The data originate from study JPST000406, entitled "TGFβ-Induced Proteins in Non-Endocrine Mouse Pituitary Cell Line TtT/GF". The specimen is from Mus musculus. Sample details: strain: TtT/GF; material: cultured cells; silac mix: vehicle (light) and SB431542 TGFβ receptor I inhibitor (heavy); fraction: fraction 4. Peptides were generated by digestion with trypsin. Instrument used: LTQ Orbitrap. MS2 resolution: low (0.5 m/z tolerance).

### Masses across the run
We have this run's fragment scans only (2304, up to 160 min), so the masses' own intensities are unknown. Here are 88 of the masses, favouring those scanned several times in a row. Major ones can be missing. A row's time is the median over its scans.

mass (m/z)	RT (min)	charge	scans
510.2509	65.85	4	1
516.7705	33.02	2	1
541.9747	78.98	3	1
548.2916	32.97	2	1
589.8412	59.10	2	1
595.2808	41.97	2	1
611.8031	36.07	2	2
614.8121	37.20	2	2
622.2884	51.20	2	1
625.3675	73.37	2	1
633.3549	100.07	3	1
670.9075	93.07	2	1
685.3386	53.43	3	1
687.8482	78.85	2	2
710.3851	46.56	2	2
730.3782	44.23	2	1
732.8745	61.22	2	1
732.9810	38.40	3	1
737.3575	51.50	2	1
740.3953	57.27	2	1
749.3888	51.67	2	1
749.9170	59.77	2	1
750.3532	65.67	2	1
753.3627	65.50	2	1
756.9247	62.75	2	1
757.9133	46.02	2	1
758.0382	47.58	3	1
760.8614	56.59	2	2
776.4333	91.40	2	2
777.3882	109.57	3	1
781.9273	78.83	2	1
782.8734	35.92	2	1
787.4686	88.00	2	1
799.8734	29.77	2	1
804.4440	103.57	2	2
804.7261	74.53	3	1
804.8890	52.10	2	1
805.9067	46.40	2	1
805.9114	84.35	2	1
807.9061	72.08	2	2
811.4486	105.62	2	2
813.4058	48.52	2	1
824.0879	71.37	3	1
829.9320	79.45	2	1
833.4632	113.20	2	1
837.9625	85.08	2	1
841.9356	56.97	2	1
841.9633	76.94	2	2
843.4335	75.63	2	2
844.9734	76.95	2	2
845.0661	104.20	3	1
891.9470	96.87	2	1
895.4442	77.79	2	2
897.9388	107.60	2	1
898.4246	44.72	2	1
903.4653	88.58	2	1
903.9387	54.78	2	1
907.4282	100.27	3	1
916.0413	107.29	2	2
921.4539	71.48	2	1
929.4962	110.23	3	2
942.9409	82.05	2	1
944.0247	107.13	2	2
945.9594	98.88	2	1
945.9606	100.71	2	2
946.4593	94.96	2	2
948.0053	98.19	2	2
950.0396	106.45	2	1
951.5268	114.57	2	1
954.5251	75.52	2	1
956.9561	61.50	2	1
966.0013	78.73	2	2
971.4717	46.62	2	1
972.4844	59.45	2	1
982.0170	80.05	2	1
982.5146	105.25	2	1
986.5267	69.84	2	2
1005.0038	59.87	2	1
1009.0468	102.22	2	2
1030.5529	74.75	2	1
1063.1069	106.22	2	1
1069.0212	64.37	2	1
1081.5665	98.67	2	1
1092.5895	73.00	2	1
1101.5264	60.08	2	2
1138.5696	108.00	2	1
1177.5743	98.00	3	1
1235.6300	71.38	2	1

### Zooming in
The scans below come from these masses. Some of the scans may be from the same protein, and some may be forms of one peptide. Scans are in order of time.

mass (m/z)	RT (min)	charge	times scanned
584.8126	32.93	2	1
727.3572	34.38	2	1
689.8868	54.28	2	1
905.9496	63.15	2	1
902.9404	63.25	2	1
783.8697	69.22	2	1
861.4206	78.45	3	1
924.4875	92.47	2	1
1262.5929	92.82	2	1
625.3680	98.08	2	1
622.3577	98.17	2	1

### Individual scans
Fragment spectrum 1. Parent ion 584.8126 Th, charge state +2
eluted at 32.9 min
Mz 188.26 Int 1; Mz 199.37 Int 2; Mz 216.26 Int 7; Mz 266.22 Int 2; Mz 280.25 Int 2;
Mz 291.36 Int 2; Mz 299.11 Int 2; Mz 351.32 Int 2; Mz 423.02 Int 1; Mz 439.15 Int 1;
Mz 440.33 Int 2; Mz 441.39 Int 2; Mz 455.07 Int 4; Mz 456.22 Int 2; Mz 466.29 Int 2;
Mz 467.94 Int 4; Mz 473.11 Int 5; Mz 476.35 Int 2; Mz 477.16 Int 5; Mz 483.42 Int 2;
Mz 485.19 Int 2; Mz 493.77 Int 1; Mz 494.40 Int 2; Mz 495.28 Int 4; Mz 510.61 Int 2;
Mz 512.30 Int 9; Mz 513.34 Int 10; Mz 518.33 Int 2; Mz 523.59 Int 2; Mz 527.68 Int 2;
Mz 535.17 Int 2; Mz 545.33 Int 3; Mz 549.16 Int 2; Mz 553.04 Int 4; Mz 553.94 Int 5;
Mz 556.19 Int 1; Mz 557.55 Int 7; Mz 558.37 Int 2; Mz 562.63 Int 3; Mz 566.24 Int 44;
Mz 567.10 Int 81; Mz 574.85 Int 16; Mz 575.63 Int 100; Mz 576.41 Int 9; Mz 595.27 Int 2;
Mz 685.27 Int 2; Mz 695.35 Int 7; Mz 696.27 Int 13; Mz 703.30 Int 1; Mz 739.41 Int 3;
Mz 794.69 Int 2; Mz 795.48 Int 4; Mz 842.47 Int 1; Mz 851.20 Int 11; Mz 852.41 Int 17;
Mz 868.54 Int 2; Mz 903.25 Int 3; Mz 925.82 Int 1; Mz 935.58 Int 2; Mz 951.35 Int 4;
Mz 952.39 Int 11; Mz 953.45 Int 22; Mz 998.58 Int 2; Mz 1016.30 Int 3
First choice: NTTGVTEEALK[Label:13C(6)]
Estimated probability: 0.99
From: Spectrin alpha chain, non-erythrocytic 1 (Sptan1, P16546)
Annotation: b3-H2O (299.11) | b5-H2O (455.07) | y4 (466.29) | b5 (473.11) | y9++ (477.16) | parent-H2O++ (575.63) | y6 (696.27) | y7 (795.48) | y8 (852.41) | b9 (903.25) | y9 (953.45) | b10-H2O (998.58) | b10 (1016.30)

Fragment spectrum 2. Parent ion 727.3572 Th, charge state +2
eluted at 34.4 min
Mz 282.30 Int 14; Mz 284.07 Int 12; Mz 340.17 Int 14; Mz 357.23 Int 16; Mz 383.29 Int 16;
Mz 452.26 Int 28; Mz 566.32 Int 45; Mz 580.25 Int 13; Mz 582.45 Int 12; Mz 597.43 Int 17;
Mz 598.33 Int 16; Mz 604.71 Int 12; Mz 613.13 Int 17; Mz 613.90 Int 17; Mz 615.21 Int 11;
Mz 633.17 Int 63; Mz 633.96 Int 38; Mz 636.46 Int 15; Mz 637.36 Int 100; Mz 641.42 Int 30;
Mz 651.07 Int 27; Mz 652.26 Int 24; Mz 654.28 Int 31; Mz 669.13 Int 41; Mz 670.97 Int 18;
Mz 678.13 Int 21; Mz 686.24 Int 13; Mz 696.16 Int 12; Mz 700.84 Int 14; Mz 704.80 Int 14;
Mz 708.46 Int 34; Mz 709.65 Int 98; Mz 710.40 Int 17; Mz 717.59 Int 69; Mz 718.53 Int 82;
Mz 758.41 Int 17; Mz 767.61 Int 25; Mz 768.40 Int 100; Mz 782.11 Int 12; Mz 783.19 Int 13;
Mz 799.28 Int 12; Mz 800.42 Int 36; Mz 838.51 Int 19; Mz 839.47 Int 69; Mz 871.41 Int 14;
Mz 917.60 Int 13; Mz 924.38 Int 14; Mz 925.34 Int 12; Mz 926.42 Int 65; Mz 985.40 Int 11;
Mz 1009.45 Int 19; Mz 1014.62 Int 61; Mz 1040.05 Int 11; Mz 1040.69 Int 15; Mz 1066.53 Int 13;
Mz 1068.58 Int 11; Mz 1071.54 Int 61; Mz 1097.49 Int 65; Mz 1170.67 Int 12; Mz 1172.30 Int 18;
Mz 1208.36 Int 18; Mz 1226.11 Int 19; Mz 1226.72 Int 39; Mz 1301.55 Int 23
First choice: LNEGNSAMANGIEK[Label:13C(6)]
Estimated probability: 0.99
From: Septin-9 (Septin9, Q80UG5)
Annotation: y2 (282.30) | b3-NH3 (340.17) | b3 (357.23) | y4 (452.26) | y5 (566.32) | y12++ (613.90) | b6 (615.21) | y6 (637.36) | y13++ (670.97) | b7 (686.24) | parent-H2O++ (718.53) | y7 (768.40) | b8-H2O (799.28) | y8 (839.47) | b9-NH3 (871.41) | y9 (926.42) | b10-NH3 (985.40) | y11 (1097.49) | y12 (1226.72) | b13 (1301.55)

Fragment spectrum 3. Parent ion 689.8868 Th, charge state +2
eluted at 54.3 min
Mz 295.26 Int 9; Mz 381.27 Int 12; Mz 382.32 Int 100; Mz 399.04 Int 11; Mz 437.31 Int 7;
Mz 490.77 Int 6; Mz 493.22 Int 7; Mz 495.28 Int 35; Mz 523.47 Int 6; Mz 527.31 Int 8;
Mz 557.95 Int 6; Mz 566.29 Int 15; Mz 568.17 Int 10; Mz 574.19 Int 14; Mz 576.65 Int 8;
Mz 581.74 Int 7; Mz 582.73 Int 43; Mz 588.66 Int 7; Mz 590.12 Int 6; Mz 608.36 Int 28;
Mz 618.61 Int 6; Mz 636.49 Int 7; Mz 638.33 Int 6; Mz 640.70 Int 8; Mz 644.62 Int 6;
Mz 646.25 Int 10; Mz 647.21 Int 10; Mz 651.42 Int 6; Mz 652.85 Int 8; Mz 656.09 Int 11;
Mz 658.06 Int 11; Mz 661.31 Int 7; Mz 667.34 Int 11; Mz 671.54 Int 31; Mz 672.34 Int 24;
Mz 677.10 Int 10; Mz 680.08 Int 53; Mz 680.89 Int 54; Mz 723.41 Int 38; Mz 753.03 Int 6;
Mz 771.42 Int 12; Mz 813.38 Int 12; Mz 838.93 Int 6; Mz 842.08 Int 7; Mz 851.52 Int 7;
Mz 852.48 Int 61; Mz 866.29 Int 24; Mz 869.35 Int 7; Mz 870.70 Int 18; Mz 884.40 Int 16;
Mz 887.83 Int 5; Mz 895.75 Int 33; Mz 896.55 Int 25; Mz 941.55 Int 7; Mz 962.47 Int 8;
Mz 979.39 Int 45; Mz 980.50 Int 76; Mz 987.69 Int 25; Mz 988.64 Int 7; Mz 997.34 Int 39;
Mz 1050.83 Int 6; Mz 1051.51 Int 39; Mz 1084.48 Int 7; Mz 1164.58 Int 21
First choice: LTLAQEDLISNR[Label:13C(6)]
Estimated probability: 0.99
From: Early endosome antigen 1 (Eea1, Q8BL66)
Annotation: y2 (295.26) | b4-H2O (381.27) | y3 (382.32) | y8++ (490.77) | y4 (495.28) | b5 (527.31) | y10++ (582.73) | y5 (608.36) | b6-H2O (638.33) | parent-H2O++ (680.89) | y6 (723.41) | b7 (771.42) | y7 (852.48) | b8 (884.40) | y8-H2O (962.47) | y8 (980.50) | y9 (1051.51) | b10 (1084.48) | y10 (1164.58)

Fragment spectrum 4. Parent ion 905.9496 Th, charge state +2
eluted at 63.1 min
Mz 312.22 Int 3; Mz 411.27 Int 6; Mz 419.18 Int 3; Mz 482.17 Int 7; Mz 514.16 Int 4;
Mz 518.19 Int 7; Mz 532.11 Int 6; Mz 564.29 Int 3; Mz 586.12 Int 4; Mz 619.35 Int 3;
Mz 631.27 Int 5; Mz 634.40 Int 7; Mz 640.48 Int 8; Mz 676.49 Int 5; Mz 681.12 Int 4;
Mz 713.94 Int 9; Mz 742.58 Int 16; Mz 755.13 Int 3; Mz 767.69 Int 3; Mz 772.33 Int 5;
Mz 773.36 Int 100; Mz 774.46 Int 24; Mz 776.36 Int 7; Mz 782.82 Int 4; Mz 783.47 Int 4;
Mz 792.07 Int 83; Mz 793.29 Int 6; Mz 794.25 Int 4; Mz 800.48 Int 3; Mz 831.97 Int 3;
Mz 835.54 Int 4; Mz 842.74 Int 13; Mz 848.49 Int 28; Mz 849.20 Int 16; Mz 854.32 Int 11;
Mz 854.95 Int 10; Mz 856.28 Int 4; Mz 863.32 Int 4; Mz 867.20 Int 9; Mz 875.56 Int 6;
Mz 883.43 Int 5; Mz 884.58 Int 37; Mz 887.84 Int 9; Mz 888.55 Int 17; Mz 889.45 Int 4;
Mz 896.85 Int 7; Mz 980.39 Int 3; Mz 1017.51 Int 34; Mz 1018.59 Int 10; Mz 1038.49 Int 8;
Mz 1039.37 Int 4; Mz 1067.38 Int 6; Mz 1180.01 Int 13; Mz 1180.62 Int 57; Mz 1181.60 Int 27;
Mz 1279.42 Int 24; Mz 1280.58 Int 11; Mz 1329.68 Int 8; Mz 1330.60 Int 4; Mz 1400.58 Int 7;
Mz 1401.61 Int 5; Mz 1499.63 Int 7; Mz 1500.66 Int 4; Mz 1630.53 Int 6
First choice: IDVGFVYDEPGHAVMR[Label:13C(6)]
Estimated probability: 0.98
From: Myoferlin (Myof, Q69ZN7)
Annotation: y2 (312.22) | y3 (411.27) | y4 (482.17) | b5-H2O (514.16) | b5 (532.11) | y5 (619.35) | b6 (631.27) | y11++ (640.48) | y6 (676.49) | y12++ (713.94) | y13++ (742.58) | y7 (773.36) | y7 13C (774.46) | b7-H2O (776.36) | y14++ (792.07) | y9 (1017.51) | y9 13C (1018.59) | b9 (1038.49) | b9 13C (1039.37) | y10 (1180.62) | y10 13C (1181.60) | y11 (1279.42) | y11 13C (1280.58) | b12 (1329.68) | b12 13C (1330.60) | b13 (1400.58) | b13 13C (1401.61) | b14 (1499.63) | b14 13C (1500.66)

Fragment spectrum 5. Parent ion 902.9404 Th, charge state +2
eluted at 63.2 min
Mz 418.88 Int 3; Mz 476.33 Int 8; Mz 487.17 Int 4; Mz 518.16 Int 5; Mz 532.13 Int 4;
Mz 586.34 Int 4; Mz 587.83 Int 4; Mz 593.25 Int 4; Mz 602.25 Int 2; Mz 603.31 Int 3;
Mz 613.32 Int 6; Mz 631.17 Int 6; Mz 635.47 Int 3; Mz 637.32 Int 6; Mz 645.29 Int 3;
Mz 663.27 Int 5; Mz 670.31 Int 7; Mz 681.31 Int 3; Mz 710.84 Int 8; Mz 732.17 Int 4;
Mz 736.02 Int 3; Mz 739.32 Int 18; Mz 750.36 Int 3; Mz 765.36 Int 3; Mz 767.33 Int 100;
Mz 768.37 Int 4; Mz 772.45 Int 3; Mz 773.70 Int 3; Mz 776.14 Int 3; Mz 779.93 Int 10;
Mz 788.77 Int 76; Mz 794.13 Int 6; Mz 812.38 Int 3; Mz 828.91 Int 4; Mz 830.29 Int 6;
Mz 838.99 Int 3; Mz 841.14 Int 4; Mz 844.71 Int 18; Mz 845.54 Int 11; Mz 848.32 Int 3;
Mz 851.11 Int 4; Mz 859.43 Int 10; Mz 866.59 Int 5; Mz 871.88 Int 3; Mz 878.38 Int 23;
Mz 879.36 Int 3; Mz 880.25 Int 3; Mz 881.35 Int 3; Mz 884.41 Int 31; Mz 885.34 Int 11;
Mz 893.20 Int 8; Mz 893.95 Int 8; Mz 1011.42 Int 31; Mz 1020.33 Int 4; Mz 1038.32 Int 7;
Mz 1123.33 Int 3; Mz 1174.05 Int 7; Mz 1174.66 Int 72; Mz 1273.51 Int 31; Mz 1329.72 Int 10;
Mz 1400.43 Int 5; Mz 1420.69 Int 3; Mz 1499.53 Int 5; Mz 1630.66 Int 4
Compared with scan 4, the neutral mass is about 6.02 Da lighter. Recurring here: scan 4's b5, b6, b9, b12, b13 and b14. Shifted by that mass: that scan's y4 to 476.33, y6 to 670.31, y7 to 767.33, y9 to 1011.42, y10 to 1174.66.
First choice: IDVGFVYDEPGHAVMR
Estimated probability: 0.99
From: Myoferlin (Myof, Q69ZN7)
Annotation: y4 (476.33) | b5 (532.13) | y10++ (587.83) | a6 (603.31) | b6 (631.17) | y11++ (637.32) | y6 (670.31) | y12++ (710.84) | y13++ (739.32) | y7 (767.33) | y7 13C (768.37) | y14-H2O++ (779.93) | y14++ (788.77) | y8-H2O (878.38) | parent-H2O++ (893.95) | y9 (1011.42) | b9-H2O (1020.33) | b9 (1038.32) | y10 (1174.66) | y11 (1273.51) | b12 (1329.72) | b13 (1400.43) | y12 (1420.69) | b14 (1499.53) | b15 (1630.66)

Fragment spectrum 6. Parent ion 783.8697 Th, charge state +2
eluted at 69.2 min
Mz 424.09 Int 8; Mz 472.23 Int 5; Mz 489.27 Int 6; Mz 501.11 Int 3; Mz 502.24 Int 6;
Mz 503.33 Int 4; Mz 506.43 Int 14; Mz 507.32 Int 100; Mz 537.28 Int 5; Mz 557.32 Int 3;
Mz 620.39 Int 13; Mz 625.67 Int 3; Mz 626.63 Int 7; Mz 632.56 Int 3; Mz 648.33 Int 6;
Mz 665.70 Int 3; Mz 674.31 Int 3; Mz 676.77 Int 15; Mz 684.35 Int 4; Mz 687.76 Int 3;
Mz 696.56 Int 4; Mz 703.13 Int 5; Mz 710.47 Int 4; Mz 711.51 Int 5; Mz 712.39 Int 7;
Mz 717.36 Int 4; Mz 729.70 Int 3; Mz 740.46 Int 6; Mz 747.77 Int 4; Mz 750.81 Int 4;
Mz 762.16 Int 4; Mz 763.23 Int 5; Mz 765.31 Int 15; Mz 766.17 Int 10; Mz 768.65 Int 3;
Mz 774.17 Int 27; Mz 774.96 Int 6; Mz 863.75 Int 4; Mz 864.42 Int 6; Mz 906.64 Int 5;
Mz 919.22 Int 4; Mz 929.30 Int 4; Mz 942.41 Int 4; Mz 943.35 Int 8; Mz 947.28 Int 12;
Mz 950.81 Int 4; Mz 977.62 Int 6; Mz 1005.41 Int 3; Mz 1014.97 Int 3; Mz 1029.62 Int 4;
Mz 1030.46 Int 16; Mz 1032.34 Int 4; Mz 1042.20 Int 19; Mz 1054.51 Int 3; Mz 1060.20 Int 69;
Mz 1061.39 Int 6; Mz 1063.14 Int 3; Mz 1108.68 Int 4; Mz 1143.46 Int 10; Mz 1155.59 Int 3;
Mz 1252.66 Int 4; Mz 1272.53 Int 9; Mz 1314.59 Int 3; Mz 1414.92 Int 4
First choice: MYELSC[Carbamidomethyl]YLPQEK[Label:13C(6)]
Estimated probability: 0.99
From: Myoferlin (Myof, Q69ZN7)
Annotation: b3 (424.09) | y7++ (472.23) | y4-H2O (489.27) | y4 (507.32) | b4 (537.28) | y5 (620.39) | y6-H2O (765.31) | b7-H2O (929.30) | y7 (943.35) | b7 (947.28) | y8 (1030.46) | a8 (1032.34) | b8 (1060.20) | b8 13C (1061.39) | y9 (1143.46) | y10 (1272.53)

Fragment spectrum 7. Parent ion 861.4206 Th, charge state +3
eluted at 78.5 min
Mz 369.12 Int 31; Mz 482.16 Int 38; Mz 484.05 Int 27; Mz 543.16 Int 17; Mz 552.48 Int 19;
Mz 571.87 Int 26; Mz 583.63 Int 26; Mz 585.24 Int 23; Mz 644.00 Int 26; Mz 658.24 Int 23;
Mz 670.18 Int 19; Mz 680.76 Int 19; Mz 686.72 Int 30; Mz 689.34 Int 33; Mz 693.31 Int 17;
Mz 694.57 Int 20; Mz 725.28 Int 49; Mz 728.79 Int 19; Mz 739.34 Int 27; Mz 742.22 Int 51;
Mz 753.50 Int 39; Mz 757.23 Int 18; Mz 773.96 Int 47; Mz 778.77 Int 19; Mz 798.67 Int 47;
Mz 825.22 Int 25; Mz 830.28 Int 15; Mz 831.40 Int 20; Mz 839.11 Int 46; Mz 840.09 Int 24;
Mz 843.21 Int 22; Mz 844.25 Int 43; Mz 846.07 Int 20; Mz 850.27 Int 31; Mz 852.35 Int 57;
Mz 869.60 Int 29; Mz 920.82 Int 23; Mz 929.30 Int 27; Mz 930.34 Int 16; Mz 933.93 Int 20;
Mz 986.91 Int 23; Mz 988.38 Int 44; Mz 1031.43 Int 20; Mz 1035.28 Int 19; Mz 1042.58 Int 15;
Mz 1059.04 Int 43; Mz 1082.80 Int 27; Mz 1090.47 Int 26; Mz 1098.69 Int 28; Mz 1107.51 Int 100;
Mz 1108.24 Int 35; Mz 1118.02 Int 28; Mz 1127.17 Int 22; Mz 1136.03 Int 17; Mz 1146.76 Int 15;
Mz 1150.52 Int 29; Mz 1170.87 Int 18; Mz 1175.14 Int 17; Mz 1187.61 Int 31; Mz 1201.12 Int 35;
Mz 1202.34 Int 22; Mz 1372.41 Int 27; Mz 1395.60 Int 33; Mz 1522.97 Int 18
First choice: YTEHSTVGLAQQWDQLDQLGMR[Label:13C(6)]
Estimated probability: 0.99
From: Spectrin alpha chain, non-erythrocytic 1 (Sptan1, P16546)
Annotation: y3 (369.12) | y4 (482.16) | b11-H2O++ (585.24) | b12++ (658.24) | y6 (725.28) | b13-H2O++ (742.22) | b16-NH3++ or b16-H2O++ (920.82) | b16++ (929.30) | b17++ (986.91) | b9 (988.38) | a10 (1031.43) | b19++ (1107.51) | b20-H2O++ (1127.17) | b20++ (1136.03) | y20-H2O++ (1150.52) | b11 (1187.61) | y11 (1395.60)

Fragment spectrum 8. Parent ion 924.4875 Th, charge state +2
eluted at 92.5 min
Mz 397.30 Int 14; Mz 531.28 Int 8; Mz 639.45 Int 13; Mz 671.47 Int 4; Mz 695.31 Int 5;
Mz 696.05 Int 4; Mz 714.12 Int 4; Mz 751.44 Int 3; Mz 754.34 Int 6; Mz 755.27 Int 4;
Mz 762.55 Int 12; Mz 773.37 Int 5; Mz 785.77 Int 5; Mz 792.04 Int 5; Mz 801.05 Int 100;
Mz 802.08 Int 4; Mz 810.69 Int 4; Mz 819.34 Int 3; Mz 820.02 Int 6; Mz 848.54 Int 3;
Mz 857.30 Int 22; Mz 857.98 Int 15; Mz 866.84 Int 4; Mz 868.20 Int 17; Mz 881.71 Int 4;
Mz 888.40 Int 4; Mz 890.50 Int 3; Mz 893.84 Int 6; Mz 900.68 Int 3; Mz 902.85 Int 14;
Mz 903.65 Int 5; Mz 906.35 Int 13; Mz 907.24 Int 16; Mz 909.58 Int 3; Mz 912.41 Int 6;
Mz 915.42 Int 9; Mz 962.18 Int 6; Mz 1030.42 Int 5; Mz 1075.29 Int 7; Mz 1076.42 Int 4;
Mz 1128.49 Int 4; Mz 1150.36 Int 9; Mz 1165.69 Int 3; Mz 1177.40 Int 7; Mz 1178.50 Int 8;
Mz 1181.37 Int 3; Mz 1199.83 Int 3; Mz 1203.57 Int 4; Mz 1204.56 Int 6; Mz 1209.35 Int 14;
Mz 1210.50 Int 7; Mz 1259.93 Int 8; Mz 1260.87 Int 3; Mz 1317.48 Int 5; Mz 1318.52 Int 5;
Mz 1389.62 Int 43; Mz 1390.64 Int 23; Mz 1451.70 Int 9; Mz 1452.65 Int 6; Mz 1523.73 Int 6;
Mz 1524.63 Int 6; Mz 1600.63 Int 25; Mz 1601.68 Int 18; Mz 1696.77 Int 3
First choice: K[Label:13C(6)]IPNPDFFEDLEPFK[Label:13C(6)]
Estimated probability: 0.99
From: Calnexin (Canx, P35564)
Annotation: y3 (397.30) | y5 (639.45) | b6 (671.47) | y11++ (695.31) | y6 (754.34) | y6 13C (755.27) | y13++ (801.05) | y14++ (857.30) | parent-H2O++ (915.42) | y8 (1030.42) | y9 (1177.40) | b10 (1209.35) | b10 13C (1210.50) | y11 (1389.62) | y11 13C (1390.64) | b12 (1451.70) | b12 13C (1452.65) | y13 (1600.63) | y13 13C (1601.68) | y14-NH3 (1696.77)

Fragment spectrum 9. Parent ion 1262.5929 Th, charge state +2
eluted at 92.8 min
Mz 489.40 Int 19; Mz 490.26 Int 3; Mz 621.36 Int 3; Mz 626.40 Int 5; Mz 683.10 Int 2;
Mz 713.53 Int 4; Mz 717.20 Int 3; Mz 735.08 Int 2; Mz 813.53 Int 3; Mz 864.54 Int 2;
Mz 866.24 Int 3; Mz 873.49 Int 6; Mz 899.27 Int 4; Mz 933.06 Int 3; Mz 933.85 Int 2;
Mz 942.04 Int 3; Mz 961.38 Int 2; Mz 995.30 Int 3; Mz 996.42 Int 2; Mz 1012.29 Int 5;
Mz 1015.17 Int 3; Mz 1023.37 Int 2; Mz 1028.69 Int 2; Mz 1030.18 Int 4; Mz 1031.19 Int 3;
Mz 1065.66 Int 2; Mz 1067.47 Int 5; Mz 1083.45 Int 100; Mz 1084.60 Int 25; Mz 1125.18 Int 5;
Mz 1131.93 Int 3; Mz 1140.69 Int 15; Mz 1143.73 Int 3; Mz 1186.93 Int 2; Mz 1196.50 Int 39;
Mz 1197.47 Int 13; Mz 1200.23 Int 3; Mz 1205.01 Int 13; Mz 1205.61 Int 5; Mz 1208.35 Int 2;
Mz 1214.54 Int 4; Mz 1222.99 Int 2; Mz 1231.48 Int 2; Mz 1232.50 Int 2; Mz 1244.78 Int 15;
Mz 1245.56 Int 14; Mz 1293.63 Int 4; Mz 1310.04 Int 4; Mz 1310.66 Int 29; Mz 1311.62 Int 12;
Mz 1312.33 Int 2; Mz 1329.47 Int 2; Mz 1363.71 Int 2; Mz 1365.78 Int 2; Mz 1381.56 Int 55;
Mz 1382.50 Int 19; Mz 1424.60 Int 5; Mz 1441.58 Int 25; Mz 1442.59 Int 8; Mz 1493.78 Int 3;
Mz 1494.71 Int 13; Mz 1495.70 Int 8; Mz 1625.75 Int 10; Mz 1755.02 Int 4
First choice: DEFSYQEMIANLPLC[Carbamidomethyl]SHPNPR[Label:13C(6)]
Estimated probability: 0.99
From: Spermidine synthase (Srm, Q64674)
Annotation: y4 (489.40) | y4 13C (490.26) | y5 (626.40) | y14++ (813.53) | y7 (873.49) | b7 (899.27) | y16++ (942.04) | b8-H2O (1012.29) | b8 (1030.18) | b8 13C (1031.19) | y9 (1083.45) | y9 13C (1084.60) | y19++ (1140.69) | y10 (1196.50) | y20++ (1205.01) | b10 (1214.54) | y11-NH3 (1293.63) | y11 (1310.66) | y11 13C (1311.62) | y12-H2O (1363.71) | y12 (1381.56) | y12 13C (1382.50) | b12-NH3 (1424.60) | b12 (1441.58) | b12 13C (1442.59) | y13 (1494.71) | y13 13C (1495.70) | y14 (1625.75)

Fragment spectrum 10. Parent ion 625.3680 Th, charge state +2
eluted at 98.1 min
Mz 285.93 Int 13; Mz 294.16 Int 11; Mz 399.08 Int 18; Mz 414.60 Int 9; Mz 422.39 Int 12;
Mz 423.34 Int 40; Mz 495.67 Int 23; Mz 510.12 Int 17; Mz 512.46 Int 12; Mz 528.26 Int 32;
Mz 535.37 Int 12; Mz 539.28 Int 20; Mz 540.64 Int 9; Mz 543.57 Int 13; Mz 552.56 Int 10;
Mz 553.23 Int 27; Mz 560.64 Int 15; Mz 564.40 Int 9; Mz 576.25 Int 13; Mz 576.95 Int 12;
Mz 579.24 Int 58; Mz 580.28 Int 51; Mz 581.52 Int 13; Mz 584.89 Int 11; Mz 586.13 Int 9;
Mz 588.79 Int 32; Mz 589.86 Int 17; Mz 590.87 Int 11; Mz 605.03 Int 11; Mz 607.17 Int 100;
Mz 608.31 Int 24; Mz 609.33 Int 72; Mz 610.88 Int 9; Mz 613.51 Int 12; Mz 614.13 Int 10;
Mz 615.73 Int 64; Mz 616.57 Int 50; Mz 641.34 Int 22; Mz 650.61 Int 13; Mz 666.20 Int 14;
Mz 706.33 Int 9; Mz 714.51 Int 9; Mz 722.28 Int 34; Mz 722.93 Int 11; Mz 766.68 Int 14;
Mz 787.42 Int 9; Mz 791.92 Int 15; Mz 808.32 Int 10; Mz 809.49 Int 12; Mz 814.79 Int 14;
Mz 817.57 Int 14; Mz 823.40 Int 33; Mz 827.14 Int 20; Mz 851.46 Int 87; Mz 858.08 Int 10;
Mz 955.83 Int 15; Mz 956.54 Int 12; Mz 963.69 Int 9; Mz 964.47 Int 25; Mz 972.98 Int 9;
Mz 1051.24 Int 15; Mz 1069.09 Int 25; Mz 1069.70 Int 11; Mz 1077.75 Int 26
First choice: TALLELWELR[Label:13C(6)]
Estimated probability: 0.99
From: Spectrin alpha chain, non-erythrocytic 1 (Sptan1, P16546)
Annotation: y2 (294.16) | b4 (399.08) | y3 (423.34) | b5 (528.26) | y8++ (539.28) | y4 (609.33) | b6 (641.34) | y5 (722.28) | b7-H2O (809.49) | y6 (851.46) | b8 (956.54) | y7 (964.47) | b9 (1069.70) | y8 (1077.75)

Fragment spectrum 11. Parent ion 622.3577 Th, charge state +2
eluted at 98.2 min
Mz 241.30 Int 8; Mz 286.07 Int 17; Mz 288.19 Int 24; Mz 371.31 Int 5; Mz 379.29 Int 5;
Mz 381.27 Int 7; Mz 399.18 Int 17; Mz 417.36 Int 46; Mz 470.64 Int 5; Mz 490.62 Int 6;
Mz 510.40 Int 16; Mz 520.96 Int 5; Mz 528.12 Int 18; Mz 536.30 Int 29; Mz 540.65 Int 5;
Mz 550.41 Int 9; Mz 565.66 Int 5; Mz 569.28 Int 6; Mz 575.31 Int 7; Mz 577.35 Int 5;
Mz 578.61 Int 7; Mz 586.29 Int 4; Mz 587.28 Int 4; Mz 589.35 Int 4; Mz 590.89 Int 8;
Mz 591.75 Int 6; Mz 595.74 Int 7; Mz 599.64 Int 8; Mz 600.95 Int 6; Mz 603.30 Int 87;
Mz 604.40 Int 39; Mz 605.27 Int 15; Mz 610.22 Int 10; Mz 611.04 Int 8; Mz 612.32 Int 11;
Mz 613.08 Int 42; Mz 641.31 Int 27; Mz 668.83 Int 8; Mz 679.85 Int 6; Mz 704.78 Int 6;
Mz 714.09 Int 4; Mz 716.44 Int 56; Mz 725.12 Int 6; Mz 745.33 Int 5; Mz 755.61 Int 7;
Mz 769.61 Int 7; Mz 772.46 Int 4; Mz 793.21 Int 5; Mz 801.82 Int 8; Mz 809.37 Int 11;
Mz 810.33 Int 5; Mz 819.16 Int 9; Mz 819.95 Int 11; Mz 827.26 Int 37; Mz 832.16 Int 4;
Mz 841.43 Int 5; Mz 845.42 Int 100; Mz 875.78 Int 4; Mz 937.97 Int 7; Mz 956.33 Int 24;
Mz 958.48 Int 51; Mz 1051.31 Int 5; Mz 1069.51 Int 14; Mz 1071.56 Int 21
Compared with scan 10, the neutral mass is about 6.02 Da lighter. Recurring here: that scan's b4, b5, b6, b8 and b9. Moved by the same mass: that scan's y2 to 288.19, y3 to 417.36, y4 to 603.30, y5 to 716.44, y6 to 845.42.
First choice: TALLELWELR
Estimated probability: 0.99
From: Spectrin alpha chain, non-erythrocytic 1 (Sptan1, P16546)
Annotation: b3 (286.07) | y2 (288.19) | a4 (371.31) | b4-H2O (381.27) | b4 (399.18) | y3 (417.36) | b5 (528.12) | y8++ (536.30) | y4-NH3 (586.29) | y4 (603.30) | y4 13C (604.40) | parent-H2O++ (613.08) | b6 (641.31) | y5 (716.44) | b7-H2O (809.37) | b7-H2O 13C (810.33) | b7 (827.26) | y6 (845.42) | b8 (956.33) | y7 (958.48) | b9 (1069.51) | y8 (1071.56)

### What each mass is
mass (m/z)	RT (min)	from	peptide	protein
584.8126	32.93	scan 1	NTTGVTEEALK[Label:13C(6)]	Sptan1
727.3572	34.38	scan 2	LNEGNSAMANGIEK[Label:13C(6)]	Septin9
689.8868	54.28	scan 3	LTLAQEDLISNR[Label:13C(6)]	Eea1
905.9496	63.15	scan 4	IDVGFVYDEPGHAVMR[Label:13C(6)]	Myof
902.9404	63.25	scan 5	IDVGFVYDEPGHAVMR	Myof
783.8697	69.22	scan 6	MYELSC[Carbamidomethyl]YLPQEK[Label:13C(6)]	Myof
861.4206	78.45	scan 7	YTEHSTVGLAQQWDQLDQLGMR[Label:13C(6)]	Sptan1
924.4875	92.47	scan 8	K[Label:13C(6)]IPNPDFFEDLEPFK[Label:13C(6)]	Canx
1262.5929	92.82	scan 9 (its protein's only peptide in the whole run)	DEFSYQEMIANLPLC[Carbamidomethyl]SHPNPR[Label:13C(6)]	Srm (rests on one peptide)
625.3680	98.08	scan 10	TALLELWELR[Label:13C(6)]	Sptan1
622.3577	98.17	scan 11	TALLELWELR	Sptan1

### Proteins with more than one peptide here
- Scans 1, 7, 10 and 11: 3 peptides of Spectrin alpha chain, non-erythrocytic 1 (Sptan1, P16546). These scans cover residues 450-459, 2282-2303 and 2316-2326 of its 2472 residues.
- Scans 4, 5 and 6: 2 peptides of Myoferlin (Myof, Q69ZN7). These scans cover residues 282-297 and 1592-1603 of its 2048 residues.